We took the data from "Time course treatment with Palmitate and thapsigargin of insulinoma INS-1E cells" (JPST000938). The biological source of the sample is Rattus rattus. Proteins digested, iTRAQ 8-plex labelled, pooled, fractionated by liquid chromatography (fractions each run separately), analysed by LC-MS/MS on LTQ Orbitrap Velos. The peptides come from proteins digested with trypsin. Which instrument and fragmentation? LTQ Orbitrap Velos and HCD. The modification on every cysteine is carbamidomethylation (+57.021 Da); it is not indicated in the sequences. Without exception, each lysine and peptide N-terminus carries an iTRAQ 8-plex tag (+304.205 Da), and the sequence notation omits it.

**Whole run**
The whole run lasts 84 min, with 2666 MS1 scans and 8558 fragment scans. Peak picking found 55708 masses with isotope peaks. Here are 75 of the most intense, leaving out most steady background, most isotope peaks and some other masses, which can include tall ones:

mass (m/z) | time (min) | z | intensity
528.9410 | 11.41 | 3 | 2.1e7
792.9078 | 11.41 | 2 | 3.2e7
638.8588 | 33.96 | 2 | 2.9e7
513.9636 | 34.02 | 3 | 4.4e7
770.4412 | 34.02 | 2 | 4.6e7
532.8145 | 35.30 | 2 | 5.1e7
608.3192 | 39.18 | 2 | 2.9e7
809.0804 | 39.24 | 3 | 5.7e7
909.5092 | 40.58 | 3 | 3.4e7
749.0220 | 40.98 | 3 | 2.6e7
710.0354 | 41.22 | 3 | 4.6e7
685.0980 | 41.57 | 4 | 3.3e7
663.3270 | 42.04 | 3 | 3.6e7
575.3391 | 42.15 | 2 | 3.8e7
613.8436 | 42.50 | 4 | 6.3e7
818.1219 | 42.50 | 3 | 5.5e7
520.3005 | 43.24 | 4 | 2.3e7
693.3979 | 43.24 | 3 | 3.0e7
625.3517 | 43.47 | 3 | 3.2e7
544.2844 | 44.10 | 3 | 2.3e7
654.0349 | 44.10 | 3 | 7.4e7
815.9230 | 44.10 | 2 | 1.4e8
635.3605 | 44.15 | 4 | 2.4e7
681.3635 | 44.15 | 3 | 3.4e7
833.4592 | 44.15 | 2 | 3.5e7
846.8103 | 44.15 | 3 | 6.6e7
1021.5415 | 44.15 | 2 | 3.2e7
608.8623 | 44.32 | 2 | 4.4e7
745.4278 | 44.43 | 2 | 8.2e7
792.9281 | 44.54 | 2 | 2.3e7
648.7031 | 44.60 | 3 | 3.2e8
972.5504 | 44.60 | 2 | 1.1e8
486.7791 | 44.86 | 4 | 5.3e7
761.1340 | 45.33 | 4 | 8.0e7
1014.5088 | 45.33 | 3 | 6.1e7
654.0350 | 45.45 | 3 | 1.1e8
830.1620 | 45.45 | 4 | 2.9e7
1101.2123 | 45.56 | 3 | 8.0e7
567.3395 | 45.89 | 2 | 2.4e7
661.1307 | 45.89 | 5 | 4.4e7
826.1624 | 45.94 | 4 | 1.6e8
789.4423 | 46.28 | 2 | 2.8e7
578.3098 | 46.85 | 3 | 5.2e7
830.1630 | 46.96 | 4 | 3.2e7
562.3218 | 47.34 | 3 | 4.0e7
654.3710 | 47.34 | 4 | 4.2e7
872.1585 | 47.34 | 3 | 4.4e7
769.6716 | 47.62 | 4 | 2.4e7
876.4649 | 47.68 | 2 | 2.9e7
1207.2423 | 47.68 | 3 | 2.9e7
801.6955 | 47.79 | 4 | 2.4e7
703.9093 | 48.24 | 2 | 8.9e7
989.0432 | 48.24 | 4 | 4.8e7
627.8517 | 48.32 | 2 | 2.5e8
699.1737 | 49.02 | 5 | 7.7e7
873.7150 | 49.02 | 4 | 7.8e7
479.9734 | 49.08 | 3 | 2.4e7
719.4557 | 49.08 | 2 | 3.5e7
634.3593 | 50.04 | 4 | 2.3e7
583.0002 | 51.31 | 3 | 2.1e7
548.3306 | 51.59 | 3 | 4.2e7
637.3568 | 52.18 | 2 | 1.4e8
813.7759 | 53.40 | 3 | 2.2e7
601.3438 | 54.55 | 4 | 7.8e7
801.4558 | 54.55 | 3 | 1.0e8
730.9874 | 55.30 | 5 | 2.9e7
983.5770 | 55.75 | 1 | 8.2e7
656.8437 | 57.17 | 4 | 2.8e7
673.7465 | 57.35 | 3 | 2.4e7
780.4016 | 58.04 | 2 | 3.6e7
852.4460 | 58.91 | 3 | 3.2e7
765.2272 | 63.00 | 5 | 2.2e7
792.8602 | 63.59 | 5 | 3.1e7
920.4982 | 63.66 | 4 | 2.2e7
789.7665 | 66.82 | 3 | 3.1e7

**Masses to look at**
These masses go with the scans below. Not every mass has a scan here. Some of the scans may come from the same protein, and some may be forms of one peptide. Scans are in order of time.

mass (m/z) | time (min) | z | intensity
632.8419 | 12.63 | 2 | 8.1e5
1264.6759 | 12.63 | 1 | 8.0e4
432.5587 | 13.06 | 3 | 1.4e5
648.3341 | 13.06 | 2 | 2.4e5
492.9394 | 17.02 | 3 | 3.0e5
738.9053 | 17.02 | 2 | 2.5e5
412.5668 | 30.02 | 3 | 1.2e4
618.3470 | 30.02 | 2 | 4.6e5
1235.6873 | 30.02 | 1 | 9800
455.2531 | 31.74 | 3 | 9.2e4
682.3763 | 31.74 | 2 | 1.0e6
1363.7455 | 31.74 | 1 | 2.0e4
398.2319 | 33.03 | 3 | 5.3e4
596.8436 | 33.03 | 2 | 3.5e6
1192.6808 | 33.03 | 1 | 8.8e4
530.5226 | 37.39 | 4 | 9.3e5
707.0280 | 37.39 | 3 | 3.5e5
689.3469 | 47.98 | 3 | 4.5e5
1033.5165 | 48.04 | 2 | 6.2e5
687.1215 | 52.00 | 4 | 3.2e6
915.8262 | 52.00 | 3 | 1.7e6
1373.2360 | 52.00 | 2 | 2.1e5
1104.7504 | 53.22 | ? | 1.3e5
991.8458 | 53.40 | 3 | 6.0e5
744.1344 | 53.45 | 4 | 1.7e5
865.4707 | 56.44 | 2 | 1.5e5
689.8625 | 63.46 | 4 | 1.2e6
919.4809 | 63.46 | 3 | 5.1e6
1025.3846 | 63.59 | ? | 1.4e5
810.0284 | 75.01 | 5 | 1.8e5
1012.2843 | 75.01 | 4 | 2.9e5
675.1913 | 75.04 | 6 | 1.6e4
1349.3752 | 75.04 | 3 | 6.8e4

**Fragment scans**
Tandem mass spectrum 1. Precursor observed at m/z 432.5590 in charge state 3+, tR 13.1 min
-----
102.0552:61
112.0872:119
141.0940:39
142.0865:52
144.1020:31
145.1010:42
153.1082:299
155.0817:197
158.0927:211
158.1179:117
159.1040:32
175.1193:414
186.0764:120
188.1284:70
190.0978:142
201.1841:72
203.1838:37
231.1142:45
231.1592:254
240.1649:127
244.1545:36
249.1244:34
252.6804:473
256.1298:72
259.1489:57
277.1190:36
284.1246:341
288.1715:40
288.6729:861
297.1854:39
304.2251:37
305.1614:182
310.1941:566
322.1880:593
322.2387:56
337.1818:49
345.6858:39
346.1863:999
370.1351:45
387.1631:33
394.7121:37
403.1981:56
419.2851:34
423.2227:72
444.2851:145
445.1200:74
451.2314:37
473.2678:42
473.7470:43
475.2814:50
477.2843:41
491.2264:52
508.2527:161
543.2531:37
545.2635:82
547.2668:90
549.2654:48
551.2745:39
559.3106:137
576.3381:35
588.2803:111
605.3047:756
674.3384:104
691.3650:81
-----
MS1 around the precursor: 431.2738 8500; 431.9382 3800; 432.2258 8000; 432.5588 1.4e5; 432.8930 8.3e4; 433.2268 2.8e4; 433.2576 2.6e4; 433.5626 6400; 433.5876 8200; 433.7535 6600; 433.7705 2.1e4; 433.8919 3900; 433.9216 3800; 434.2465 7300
Peptide: RDDPGEFR 99%
Source protein: E3 ubiquitin-protein ligase (Hectd1, D3ZLS5, Rattus norvegicus)
Ions assigned: E immonium (102.0552), R-NH3 immonium (112.0872), internal-PG (155.0817), y1-NH3 (158.0927), y1 (175.1193), b1^2 (231.1592), internal-EF-CO (249.1244), internal-EF (277.1190), internal-PGE (284.1246), b2^2 (288.6729), y2-NH3 (305.1614), y2 (322.1880), b3-H2O^2 (337.1818), b3^2 (346.1863), b4^2 (394.7121), b5^2 (423.2227), y3 (451.2314), y4-NH3 (491.2264), y4 (508.2527), b2-NH3 (559.3106), b2 (576.3381), y5-NH3 (588.2803), y5 (605.3047), b3-NH3 (674.3384), b3 (691.3650)

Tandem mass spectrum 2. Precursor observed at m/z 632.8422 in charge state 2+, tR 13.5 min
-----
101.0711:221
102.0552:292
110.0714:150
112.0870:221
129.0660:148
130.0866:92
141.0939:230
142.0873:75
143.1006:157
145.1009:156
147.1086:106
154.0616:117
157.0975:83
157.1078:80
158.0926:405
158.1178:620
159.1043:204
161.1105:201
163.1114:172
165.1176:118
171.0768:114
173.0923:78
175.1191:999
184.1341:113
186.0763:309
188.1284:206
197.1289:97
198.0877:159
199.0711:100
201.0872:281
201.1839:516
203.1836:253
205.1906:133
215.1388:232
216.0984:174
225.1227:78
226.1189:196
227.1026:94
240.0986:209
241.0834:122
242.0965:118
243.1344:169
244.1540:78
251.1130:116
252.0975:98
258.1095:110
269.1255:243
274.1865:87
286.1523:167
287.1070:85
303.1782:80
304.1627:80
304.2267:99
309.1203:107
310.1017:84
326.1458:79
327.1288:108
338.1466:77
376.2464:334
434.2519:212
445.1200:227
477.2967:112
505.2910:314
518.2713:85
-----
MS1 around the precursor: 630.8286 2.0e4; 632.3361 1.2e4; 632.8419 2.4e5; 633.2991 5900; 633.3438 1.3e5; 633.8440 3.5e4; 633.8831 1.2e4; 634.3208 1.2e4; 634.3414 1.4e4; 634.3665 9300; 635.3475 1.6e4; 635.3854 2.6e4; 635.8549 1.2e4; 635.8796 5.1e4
Peptide: AEIEQSQR 90%
Source protein: Ras-related protein Rab-28 (Rab28, P51158, Rattus norvegicus)
Ions assigned: Q immonium (101.0711), E immonium (102.0552), R-NH3 immonium (112.0870), y1-H2O (157.1078), y1-NH3 (158.0926), y1 (175.1191), y2-NH3 (286.1523), y2 (303.1782), b1 (376.2464), a2 (477.2967), b2 (505.2910), y4 (518.2713)

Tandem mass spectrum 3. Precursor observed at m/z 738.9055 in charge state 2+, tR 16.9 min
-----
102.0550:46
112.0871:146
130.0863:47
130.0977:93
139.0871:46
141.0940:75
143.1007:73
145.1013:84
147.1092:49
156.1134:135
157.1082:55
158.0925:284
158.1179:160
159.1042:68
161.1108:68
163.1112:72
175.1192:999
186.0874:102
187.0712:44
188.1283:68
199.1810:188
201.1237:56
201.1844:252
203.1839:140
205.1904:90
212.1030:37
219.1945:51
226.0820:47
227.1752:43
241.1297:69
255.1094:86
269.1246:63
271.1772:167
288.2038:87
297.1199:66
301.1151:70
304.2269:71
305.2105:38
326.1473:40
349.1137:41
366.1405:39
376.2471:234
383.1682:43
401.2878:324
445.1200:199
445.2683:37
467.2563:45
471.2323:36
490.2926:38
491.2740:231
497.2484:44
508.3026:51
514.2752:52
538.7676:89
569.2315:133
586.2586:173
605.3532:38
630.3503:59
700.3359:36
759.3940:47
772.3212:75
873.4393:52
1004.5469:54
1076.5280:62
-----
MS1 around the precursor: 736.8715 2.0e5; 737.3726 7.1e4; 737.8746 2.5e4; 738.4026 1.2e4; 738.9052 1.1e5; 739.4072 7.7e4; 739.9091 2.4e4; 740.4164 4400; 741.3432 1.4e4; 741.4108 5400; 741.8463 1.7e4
Peptide: ADRENADIIR 99%
Source protein: ATPase family AAA domain-containing protein 3A (Atad3a, Q3KRE0, Rattus norvegicus)
Ions assigned: E immonium (102.0550), R-NH3 immonium (112.0871), y1-H2O (157.1082), y1-NH3 (158.0925), y1 (175.1192), y2-NH3 (271.1772), y2 (288.2038), internal-NAD (301.1151), whole tag (305.2105), b1 (376.2471), y3 (401.2878), internal-RENA (471.2323), b2 (491.2740), b7^2 (538.7676), b3-NH3 (630.3503), b4-NH3 (759.3940), b5-NH3 (873.4393), b7 (1076.5280)

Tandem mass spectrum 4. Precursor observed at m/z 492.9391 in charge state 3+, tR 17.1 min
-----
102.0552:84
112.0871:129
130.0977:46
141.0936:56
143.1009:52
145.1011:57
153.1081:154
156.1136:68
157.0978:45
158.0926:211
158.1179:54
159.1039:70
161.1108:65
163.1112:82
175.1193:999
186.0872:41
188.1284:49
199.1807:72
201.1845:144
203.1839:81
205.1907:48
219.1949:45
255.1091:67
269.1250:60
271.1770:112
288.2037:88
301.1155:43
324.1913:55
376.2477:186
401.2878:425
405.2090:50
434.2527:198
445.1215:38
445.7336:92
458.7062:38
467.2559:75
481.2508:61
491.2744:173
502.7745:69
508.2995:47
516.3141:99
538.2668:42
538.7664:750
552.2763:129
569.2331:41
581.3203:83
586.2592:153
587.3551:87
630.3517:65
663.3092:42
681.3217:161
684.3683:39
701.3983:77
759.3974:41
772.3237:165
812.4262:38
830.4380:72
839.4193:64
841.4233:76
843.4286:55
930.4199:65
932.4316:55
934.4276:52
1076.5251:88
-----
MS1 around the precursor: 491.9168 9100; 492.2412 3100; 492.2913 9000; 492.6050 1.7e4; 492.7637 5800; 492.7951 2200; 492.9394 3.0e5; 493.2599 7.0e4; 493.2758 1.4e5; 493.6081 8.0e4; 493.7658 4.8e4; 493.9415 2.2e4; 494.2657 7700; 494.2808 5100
Same neutral mass as scan 3, in a different charge state and at about the same time. The peaks in common include scan 3's b1, b2, b7, b7^2, y1, y2 and y3.
Peptide: ADRENADIIR 99%
Source protein: ATPase family AAA domain-containing protein 3A (Atad3a, Q3KRE0, Rattus norvegicus)
Ions assigned: E immonium (102.0552), R-NH3 immonium (112.0871), y1-NH3 (158.0926), y1 (175.1193), internal-NA (186.0872), y2-NH3 (271.1770), y2 (288.2037), internal-NAD (301.1155), b3^2 (324.1913), b1 (376.2477), y3 (401.2878), b5^2 (445.7336), b6^2 (481.2508), b2 (491.2744), y4 (516.3141), b7^2 (538.7664), y5 (587.3551), b3-NH3 (630.3517), y6-NH3 (684.3683), y6 (701.3983), b4-NH3 (759.3974), y7-H2O (812.4262), y7 (830.4380), b7 (1076.5251)

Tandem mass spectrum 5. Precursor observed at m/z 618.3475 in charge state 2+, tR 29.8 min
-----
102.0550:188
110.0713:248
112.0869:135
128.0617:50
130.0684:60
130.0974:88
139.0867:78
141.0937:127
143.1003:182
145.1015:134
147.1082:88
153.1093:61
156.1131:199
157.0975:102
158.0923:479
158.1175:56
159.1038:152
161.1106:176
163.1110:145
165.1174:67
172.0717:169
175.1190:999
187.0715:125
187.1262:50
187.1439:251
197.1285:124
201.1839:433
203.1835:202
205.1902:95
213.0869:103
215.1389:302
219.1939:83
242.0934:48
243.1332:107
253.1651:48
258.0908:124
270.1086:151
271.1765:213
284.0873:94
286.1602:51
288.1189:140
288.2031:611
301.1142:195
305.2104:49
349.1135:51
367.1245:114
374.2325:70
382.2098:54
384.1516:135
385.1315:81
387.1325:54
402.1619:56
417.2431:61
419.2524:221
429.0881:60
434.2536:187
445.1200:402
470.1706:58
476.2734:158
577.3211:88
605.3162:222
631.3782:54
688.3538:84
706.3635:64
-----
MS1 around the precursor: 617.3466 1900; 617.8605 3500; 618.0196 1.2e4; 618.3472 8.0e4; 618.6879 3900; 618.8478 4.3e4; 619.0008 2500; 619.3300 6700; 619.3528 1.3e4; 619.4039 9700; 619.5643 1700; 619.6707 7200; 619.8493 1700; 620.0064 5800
Peptide: NGETIELR 85%; or GNETLELR 5%
Source protein: Transcobalamin-2 (Tcn2, Q9R0D6, Rattus norvegicus)
Ions assigned, assuming the first: E immonium (102.0550), R-NH3 immonium (112.0869), y1-NH3 (158.0923), y1 (175.1190), internal-GET-H2O (270.1086), y2-NH3 (271.1765), internal-GET (288.1189), y2 (288.2031), whole tag (305.2104), y3 (417.2431), b1 (419.2524), b2 (476.2734), a3 (577.3211), b3 (605.3162), y5 (631.3782), b4-H2O (688.3538), b4 (706.3635)

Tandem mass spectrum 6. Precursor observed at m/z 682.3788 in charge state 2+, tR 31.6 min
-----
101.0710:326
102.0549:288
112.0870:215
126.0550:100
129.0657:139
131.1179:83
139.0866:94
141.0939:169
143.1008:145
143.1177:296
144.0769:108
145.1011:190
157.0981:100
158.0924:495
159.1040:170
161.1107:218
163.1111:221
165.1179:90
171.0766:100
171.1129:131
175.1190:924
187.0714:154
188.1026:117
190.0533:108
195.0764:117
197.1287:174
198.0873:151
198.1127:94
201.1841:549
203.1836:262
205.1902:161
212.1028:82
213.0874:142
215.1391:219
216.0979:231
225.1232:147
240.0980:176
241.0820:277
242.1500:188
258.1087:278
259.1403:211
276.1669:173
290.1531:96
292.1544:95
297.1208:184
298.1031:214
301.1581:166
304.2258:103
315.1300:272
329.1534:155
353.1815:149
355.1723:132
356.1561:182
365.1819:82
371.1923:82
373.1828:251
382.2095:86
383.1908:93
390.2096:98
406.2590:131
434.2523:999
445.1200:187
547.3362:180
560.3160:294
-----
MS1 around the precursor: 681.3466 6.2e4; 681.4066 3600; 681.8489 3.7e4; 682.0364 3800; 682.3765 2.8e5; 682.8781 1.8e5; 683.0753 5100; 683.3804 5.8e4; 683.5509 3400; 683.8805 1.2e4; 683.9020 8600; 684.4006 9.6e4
Peptide: EIQEGLNTR 99%
Source protein: V-type proton ATPase subunit a (Atp6v0a2, Q2I6B1, Rattus norvegicus)
Ions assigned: Q immonium (101.0710), E immonium (102.0549), R-NH3 immonium (112.0870), y1-NH3 (158.0924), y1 (175.1190), y2-NH3 (259.1403), y2 (276.1669), internal-QEG-H2O (297.1208), internal-QEG (315.1300), internal-IQE-H2O (353.1815), internal-IQE (371.1923), y3-NH3 (373.1828), y3 (390.2096), a1 (406.2590), b1 (434.2523), b2 (547.3362), y5 (560.3160)

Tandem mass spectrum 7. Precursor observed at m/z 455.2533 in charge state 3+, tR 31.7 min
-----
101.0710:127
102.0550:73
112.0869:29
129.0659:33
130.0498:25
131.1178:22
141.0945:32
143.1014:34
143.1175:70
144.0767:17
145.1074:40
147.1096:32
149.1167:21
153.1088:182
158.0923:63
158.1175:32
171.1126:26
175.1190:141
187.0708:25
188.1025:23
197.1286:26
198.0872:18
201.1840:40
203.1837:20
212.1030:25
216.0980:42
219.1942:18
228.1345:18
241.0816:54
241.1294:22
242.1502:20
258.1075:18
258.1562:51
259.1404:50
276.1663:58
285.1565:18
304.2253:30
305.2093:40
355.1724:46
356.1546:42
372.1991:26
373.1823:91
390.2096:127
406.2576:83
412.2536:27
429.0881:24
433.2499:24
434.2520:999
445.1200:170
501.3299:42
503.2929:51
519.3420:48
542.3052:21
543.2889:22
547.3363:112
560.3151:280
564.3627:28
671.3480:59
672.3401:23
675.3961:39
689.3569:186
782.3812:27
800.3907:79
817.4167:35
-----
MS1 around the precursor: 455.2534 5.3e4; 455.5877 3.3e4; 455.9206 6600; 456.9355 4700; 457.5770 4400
Same neutral mass as scan 6, in a different charge state and at about the same time. Shared peaks include scan 6's b1, b2, y1, y2, y3 and y5.
Peptide: EIQEGLNTR 99%
Source protein: V-type proton ATPase subunit a (Atp6v0a2, Q2I6B1, Rattus norvegicus)
Ions assigned: Q immonium (101.0710), E immonium (102.0550), R-NH3 immonium (112.0869), internal-GL-CO (143.1175), y1-NH3 (158.0923), internal-GL (171.1126), y1 (175.1190), internal-EG (187.0708), internal-NT-CO (188.1025), internal-NT-H2O (198.0872), internal-NT (216.0980), internal-LN (228.1345), internal-IQ (242.1502), internal-QE (258.1075), y2-H2O (258.1562), y2-NH3 (259.1404), y2 (276.1663), internal-GLN (285.1565), whole tag (305.2093), y3-H2O (372.1991), y3-NH3 (373.1823), y3 (390.2096), a1 (406.2576), b1 (434.2520), y4 (503.2929), a2 (519.3420), y5-H2O (542.3052), y5-NH3 (543.2889), b2 (547.3363), y5 (560.3151), y6-H2O (671.3480), y6-H2O 13C (672.3401), b3 (675.3961), y6 (689.3569), y7-NH3 (800.3907), y7 (817.4167)

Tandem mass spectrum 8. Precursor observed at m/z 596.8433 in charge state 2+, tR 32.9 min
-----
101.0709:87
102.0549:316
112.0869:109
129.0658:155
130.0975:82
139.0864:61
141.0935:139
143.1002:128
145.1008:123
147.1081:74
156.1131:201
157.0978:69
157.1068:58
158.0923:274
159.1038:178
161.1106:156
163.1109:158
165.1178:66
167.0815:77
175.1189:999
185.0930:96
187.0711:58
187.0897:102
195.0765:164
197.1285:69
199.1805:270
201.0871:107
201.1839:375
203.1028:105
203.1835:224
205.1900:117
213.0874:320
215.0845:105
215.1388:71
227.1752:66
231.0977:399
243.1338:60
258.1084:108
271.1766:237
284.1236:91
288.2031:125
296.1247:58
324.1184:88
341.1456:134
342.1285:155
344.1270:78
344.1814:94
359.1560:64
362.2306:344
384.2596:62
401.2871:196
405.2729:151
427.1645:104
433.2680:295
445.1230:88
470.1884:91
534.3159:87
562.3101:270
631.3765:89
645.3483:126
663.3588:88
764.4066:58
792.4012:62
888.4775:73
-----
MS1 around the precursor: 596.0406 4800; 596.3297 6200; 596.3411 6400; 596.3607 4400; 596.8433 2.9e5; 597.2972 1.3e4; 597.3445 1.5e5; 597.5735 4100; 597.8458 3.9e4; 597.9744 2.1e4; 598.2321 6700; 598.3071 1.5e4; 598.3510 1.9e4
Peptide: GAETELIR 99%
Source protein: Nucleolar protein 1 (Nop2, D4ACW1, Rattus norvegicus)
Ions assigned: E immonium (102.0549), R-NH3 immonium (112.0869), y1-H2O (157.1068), y1-NH3 (158.0923), y1 (175.1189), y2-NH3 (271.1766), y2 (288.2031), internal-TEL (344.1814), b1 (362.2306), y3-NH3 (384.2596), y3 (401.2871), a2 (405.2729), b2 (433.2680), a3 (534.3159), b3 (562.3101), y5 (631.3765), b4-H2O (645.3483), b4 (663.3588), a5 (764.4066), b5 (792.4012)

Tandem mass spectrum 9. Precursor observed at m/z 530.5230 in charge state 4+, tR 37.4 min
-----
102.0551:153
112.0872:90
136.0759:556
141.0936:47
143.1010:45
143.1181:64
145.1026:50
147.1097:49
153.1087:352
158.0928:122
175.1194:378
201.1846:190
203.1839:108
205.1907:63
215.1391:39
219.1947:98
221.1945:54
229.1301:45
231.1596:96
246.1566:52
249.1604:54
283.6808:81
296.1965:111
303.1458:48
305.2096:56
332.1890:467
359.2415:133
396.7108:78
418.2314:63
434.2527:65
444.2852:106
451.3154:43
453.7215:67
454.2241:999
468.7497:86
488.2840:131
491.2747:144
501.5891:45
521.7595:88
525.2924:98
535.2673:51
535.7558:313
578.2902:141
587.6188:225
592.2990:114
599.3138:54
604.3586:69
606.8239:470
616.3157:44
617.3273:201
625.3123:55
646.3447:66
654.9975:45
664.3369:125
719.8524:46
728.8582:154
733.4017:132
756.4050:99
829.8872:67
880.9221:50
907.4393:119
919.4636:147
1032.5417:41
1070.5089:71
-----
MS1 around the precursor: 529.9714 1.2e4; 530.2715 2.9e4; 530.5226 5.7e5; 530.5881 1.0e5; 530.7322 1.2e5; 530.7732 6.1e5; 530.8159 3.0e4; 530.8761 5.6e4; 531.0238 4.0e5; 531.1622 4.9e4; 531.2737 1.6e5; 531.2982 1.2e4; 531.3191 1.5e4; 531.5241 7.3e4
Peptide: RSDEDYLYREELAR 99%
Source protein: NADPH--cytochrome P450 reductase (Por, P00388, Rattus norvegicus)
Ions assigned: E immonium (102.0551), R-NH3 immonium (112.0872), Y immonium (136.0759), y1-NH3 (158.0928), y1 (175.1194), y2-NH3 (229.1301), b1^2 (231.1596), y2 (246.1566), whole tag (305.2096), b3^2 (332.1890), y3 (359.2415), b4^2 (396.7108), b5^2 (454.2241), y7^2 (468.7497), y4 (488.2840), b9^3 (501.5891), y8^2 (525.2924), b6^2 (535.7558), b11^3 (587.6188), b7^2 (592.2990), y5-H2O (599.3138), y9^2 (606.8239), y5 (617.3273), b12^3 (625.3123), b3-NH3 (646.3447), y10^2 (664.3369), y11-H2O^2 (719.8524), y11^2 (728.8582), y6-NH3 (756.4050), y13^2 (829.8872), b11^2 (880.9221), b5 (907.4393), y7-NH3 (919.4636), y8-NH3 (1032.5417), b6 (1070.5089)

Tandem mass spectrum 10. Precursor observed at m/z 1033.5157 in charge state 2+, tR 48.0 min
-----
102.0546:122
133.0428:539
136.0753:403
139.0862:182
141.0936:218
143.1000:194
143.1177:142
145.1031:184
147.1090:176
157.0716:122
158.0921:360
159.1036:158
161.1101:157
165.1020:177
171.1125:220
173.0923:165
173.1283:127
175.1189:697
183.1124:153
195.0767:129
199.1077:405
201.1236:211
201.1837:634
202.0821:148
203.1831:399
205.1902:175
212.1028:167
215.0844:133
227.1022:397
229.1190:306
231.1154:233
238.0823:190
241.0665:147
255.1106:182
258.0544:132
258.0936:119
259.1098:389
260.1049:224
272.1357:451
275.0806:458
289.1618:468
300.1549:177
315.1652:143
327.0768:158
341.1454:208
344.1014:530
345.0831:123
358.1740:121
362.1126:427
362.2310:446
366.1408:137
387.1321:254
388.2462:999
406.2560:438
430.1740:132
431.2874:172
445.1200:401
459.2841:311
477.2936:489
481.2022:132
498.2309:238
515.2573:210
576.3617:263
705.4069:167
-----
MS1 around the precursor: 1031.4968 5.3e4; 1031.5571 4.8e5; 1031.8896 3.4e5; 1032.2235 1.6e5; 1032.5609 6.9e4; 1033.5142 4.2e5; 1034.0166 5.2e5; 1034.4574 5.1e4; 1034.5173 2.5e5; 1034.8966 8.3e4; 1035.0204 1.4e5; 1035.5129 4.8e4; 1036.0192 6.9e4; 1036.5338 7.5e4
Peptide: TAVEVCNSILCPENR 99%
Source protein: Transcription elongation factor, mitochondrial (Tefm, Q4KM51, Rattus norvegicus)
Ions assigned: E immonium (102.0546), C(cam) immonium (133.0428), y1-NH3 (158.0921), y1 (175.1189), y2-NH3 (272.1357), y2 (289.1618), internal-AVE (300.1549), internal-NSI (315.1652), internal-PEN (341.1454), internal-CNS-H2O (344.1014), internal-CNS (362.1126), internal-CPE (387.1321), b1 (406.2560), b2-H2O (459.2841), b2 (477.2936), y4-NH3 (498.2309), y4 (515.2573), b3 (576.3617), b4 (705.4069)

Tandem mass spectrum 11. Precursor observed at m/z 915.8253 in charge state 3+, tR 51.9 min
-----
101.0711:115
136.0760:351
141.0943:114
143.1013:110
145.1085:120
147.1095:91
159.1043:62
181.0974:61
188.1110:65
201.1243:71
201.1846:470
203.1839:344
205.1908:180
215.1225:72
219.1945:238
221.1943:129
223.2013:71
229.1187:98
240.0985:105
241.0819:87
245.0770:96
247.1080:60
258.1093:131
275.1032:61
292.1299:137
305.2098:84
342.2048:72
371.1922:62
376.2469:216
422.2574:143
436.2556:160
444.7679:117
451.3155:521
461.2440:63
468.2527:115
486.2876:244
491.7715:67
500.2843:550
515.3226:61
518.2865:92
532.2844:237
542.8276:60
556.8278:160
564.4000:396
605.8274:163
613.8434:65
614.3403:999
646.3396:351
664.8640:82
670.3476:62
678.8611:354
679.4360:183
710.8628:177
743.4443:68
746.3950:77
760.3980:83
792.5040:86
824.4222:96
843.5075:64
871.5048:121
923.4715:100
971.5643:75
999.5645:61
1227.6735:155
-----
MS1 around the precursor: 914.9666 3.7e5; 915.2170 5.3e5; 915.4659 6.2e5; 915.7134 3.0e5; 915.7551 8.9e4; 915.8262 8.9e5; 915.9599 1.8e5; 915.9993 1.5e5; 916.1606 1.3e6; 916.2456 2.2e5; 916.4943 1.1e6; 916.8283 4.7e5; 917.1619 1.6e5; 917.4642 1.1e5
Peptide: ARM(ox)QQQLDEYQELLDIK 99%
Source protein: Prelamin-A/C (Lmna, P48679, Rattus norvegicus)
Ions assigned: Q immonium (101.0711), Y immonium (136.0760), whole tag (305.2098), internal-LLD (342.2048), internal-QEL (371.1922), b1 (376.2469), y1 (451.3155), b5^2 (468.2527), b2-NH3 (515.3226), b6^2 (532.2844), y2 (564.4000), b8^2 (646.3396), y3 (679.4360), b9^2 (710.8628), b4-CH4SO (743.4443), y4 (792.5040), b5-CH4SO (871.5048), b6-CH4SO (999.5645), b8-CH4SO (1227.6735)

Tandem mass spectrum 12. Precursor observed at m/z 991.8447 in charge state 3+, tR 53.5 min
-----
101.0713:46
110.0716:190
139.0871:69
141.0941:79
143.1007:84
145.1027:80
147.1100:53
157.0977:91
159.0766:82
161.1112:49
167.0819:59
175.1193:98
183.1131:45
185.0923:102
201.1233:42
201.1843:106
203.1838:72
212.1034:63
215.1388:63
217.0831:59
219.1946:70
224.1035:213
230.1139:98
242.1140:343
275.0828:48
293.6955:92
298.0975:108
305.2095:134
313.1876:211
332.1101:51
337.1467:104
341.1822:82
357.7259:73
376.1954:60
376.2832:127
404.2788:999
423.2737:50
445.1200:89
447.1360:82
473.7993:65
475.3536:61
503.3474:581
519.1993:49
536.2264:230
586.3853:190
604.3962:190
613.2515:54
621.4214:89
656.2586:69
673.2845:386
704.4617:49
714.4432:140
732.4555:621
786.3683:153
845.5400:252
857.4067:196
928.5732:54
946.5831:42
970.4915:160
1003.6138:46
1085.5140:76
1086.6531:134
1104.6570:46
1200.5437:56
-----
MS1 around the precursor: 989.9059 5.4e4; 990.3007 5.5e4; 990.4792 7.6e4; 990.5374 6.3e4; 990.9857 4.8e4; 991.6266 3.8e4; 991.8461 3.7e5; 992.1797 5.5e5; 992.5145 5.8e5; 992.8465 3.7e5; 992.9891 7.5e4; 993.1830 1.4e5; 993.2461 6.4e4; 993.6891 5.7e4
Peptide: VVTQLTGTLPSGVTDDDIAIHCNSR 99%
Source protein: BCAS3 microtubule associated cell migration factor (Bcas3, A0A8I6GK77, Rattus norvegicus)
Ions assigned: Q immonium (101.0713), H immonium (110.0716), internal-GV (157.0977), internal-TG (159.0766), internal-PS-H2O (167.0819), y1 (175.1193), internal-VT-H2O (183.1131), internal-PS (185.0923), internal-VT (201.1233), internal-TQ-H2O (212.1034), internal-LT (215.1388), internal-TD (217.0831), internal-PSG-H2O (224.1035), internal-TQ (230.1139), internal-PSG (242.1140), internal-CN (275.0828), internal-HC (298.0975), whole tag (305.2095), internal-TDD (332.1101), y5^2 (337.1467), internal-PSGV (341.1822), y3 (376.1954), a1 (376.2832), b1 (404.2788), internal-TDDD (447.1360), a2 (475.3536), b2 (503.3474), y4-NH3 (519.1993), y4 (536.2264), b3-H2O (586.3853), b3 (604.3962), y5-NH3 (656.2586), y5 (673.2845), a4 (704.4617), b4-H2O (714.4432), b4 (732.4555), y6 (786.3683), b5 (845.5400), y7 (857.4067), b6-H2O (928.5732), b6 (946.5831), y8 (970.4915), b7 (1003.6138), y9 (1085.5140), b8-H2O (1086.6531), b8 (1104.6570), y10 (1200.5437)

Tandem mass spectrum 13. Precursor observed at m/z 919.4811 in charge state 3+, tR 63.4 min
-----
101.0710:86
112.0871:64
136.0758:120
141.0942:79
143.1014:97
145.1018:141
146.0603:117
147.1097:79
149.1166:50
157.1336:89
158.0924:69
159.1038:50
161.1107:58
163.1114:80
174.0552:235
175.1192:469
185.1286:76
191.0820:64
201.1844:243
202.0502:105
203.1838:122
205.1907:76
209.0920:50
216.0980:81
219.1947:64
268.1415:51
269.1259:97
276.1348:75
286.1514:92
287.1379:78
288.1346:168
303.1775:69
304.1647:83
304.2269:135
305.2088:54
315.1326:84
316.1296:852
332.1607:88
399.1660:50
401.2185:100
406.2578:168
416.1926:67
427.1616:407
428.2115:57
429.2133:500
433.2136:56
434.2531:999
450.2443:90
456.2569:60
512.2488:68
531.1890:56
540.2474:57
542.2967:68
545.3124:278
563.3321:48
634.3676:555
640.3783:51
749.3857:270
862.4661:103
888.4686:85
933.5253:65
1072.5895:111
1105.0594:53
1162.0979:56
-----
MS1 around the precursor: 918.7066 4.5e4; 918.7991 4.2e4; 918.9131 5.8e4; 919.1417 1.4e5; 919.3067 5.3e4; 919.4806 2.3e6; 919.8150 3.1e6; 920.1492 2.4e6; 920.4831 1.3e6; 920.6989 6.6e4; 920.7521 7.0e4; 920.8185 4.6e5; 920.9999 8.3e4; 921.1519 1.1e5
Peptide: EPW(diox)LLASQYQDAIRDALFQR 35%
Source protein: Glucosidase II alpha subunit (Ganab, D3ZAN3, Rattus norvegicus), if the peptide is right
Ions assigned: Q immonium (101.0710), R-NH3 immonium (112.0871), Y immonium (136.0758), internal-LA-CO (157.1336), y1-NH3 (158.0924), y1 (175.1192), internal-LA (185.1286), internal-SQ (216.0980), internal-ASQ-H2O (269.1259), internal-FQ (276.1348), y2-NH3 (286.1514), internal-ASQ (287.1379), internal-PW(diox)-CO (288.1346), y2 (303.1775), internal-W(diox)L-CO (304.1647), whole tag (305.2088), internal-QDA (315.1326), internal-PW(diox) (316.1296), internal-W(diox)L (332.1607), a1 (406.2578), internal-QDAI (428.2115), internal-PW(diox)L (429.2133), y3-NH3 (433.2136), b1 (434.2531), y3 (450.2443), internal-DAIR (456.2569), internal-PW(diox)LL (542.2967), y9^2 (545.3124), y4 (563.3321), y5 (634.3676), b3 (749.3857), b4 (862.4661), y7-NH3 (888.4686), y9-NH3 (1072.5895), y18-NH3^2 (1105.0594), y19^2 (1162.0979)

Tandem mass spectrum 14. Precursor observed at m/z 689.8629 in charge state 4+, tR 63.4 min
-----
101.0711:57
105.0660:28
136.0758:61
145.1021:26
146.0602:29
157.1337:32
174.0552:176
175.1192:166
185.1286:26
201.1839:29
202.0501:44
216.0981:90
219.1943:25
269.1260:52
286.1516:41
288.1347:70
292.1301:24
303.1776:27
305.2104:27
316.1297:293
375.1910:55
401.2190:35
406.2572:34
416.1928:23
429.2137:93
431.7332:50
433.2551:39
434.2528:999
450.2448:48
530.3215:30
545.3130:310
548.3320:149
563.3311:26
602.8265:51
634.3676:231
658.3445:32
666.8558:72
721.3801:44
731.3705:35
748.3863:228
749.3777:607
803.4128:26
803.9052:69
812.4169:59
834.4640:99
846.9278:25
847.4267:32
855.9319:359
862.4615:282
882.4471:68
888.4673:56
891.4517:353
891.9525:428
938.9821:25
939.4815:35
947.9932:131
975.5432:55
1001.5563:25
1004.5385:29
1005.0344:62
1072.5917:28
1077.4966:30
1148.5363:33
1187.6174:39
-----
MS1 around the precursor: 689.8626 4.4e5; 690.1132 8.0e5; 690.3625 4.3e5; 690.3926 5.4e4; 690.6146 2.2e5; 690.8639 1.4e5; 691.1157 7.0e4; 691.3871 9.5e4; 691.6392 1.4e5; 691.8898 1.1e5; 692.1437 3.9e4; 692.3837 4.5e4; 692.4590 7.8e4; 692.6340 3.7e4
Peptide: EPW(diox)LLASQYQDAIRDALFQR 80%; or EPW(diox)LLASQYQDAIDRALFQR 5%
Source protein: Glucosidase II alpha subunit (Ganab, D3ZAN3, Rattus norvegicus), if the peptide is right
Ions assigned, assuming the first: Q immonium (101.0711), Y immonium (136.0758), internal-LA-CO (157.1337), y1 (175.1192), internal-LA (185.1286), internal-SQ (216.0981), y2-NH3 (286.1516), internal-PW(diox)-CO (288.1347), internal-QY (292.1301), y2 (303.1776), whole tag (305.2104), internal-PW(diox) (316.1297), a1 (406.2572), internal-PW(diox)L (429.2137), b1 (434.2528), y3 (450.2448), y9^2 (545.3130), y4 (563.3311), y10^2 (602.8265), y5 (634.3676), y11-NH3^2 (658.3445), y11^2 (666.8558), a3 (721.3801), b3-H2O (731.3705), y12^2 (748.3863), b3 (749.3777), y13-H2O^2 (803.4128), y13-NH3^2 (803.9052), y13^2 (812.4169), a4 (834.4640), y14-H2O^2 (846.9278), y14-NH3^2 (847.4267), y14^2 (855.9319), b4 (862.4615), y15-H2O^2 (882.4471), y7-NH3 (888.4673), y15^2 (891.4517), y15^2 13C (891.9525), y16-H2O^2 (938.9821), y16-NH3^2 (939.4815), y16^2 (947.9932), b5 (975.5432), y8-NH3 (1001.5563), y9-NH3 (1072.5917), y10-NH3 (1187.6174)

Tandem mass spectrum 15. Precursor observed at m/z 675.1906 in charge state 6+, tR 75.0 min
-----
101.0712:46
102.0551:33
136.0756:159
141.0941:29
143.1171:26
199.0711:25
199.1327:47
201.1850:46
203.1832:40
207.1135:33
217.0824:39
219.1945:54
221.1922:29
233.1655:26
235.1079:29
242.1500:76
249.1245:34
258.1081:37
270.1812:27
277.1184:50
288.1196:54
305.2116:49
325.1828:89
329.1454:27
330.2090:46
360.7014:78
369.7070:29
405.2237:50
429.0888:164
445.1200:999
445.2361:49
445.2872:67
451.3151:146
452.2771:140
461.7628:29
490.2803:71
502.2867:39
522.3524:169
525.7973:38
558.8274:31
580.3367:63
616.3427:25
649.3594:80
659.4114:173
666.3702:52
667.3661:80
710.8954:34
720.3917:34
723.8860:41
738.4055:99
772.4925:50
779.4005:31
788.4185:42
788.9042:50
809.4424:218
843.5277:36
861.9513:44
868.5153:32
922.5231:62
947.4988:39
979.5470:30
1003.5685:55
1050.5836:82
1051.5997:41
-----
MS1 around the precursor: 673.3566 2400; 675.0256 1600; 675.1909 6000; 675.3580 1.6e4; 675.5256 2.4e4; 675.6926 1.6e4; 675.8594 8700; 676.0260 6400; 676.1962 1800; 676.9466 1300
Peptide: FQSAAIGALQEASEAYLVGLFEDTNLCAIHAK 99%
Source protein: Histone H3.3 (H3-3b, P84245, Rattus norvegicus)
Ions assigned: Q immonium (101.0712), E immonium (102.0551), Y immonium (136.0756), internal-SE-H2O (199.0711), internal-AY-CO (207.1135), internal-SE (217.0824), internal-AY (235.1079), internal-LQ (242.1500), internal-FE-CO (249.1245), internal-QE (258.1081), internal-LVG (270.1812), internal-FE (277.1184), internal-EAS (288.1196), whole tag (305.2116), internal-QEA (329.1454), y3^2 (330.2090), y1 (451.3151), b1 (452.2771), y6^2 (502.2867), y2 (522.3524), y7^2 (558.8274), b2 (580.3367), b3-H2O (649.3594), y3 (659.4114), y9^2 (666.3702), b3 (667.3661), b4-H2O (720.3917), y10^2 (723.8860), b4 (738.4055), y4 (772.4925), y11-H2O^2 (779.4005), b5 (809.4424), y5 (843.5277), y12^2 (861.9513), b6 (922.5231), b7 (979.5470), y6 (1003.5685), b8 (1050.5836), b8 13C (1051.5997)

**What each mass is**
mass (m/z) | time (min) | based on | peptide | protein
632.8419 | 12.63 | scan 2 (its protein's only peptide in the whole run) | AEIEQSQR | Rab28 (rests on one peptide)
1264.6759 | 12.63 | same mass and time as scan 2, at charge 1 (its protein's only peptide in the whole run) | AEIEQSQR | Rab28 (rests on one peptide)
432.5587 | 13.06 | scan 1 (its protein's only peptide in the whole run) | RDDPGEFR | Hectd1 (rests on one peptide)
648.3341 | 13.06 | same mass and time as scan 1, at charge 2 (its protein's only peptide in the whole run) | RDDPGEFR | Hectd1 (rests on one peptide)
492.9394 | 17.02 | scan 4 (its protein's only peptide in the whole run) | ADRENADIIR | Atad3a (rests on one peptide)
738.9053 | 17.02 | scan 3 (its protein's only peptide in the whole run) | ADRENADIIR | Atad3a (rests on one peptide)
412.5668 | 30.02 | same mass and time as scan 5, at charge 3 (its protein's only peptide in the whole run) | NGETIELR | Tcn2 (rests on one peptide)
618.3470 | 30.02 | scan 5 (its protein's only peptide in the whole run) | NGETIELR | Tcn2 (rests on one peptide)
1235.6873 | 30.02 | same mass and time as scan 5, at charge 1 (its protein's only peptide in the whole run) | NGETIELR | Tcn2 (rests on one peptide)
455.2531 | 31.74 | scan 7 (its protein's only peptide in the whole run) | EIQEGLNTR | Atp6v0a2 (rests on one peptide)
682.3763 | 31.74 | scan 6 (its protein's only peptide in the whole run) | EIQEGLNTR | Atp6v0a2 (rests on one peptide)
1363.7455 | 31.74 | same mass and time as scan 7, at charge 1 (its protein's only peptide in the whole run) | EIQEGLNTR | Atp6v0a2 (rests on one peptide)
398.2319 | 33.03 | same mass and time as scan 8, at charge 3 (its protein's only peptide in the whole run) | GAETELIR | Nop2 (rests on one peptide)
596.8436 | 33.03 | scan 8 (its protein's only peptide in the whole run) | GAETELIR | Nop2 (rests on one peptide)
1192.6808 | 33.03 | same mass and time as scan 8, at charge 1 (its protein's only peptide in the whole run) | GAETELIR | Nop2 (rests on one peptide)
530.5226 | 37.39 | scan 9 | RSDEDYLYREELAR | Por
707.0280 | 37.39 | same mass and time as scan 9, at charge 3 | RSDEDYLYREELAR | Por
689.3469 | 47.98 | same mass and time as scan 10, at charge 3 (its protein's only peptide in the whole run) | TAVEVCNSILCPENR | Tefm (rests on one peptide)
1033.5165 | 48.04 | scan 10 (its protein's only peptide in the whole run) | TAVEVCNSILCPENR | Tefm (rests on one peptide)
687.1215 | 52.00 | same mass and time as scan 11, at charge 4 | ARM(ox)QQQLDEYQELLDIK | Lmna
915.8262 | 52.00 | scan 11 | ARM(ox)QQQLDEYQELLDIK | Lmna
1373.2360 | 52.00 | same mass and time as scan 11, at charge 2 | ARM(ox)QQQLDEYQELLDIK | Lmna
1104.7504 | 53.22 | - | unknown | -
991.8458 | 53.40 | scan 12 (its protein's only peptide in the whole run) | VVTQLTGTLPSGVTDDDIAIHCNSR | Bcas3 (rests on one peptide)
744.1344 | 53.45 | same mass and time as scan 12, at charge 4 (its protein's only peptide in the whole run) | VVTQLTGTLPSGVTDDDIAIHCNSR | Bcas3 (rests on one peptide)
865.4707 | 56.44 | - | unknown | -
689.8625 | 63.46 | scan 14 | EPW(diox)LLASQYQDAIRDALFQR (uncertain) | Ganab, if the peptide is right
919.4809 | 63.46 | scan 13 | EPW(diox)LLASQYQDAIRDALFQR (only a guess) | Ganab, if the peptide is right
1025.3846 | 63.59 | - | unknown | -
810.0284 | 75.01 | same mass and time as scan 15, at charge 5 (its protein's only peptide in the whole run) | FQSAAIGALQEASEAYLVGLFEDTNLCAIHAK | H3-3b (rests on one peptide)
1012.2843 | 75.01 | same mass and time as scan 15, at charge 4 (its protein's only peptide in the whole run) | FQSAAIGALQEASEAYLVGLFEDTNLCAIHAK | H3-3b (rests on one peptide)
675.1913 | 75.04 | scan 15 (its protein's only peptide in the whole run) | FQSAAIGALQEASEAYLVGLFEDTNLCAIHAK | H3-3b (rests on one peptide)
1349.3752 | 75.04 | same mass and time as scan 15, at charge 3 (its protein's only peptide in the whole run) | FQSAAIGALQEASEAYLVGLFEDTNLCAIHAK | H3-3b (rests on one peptide)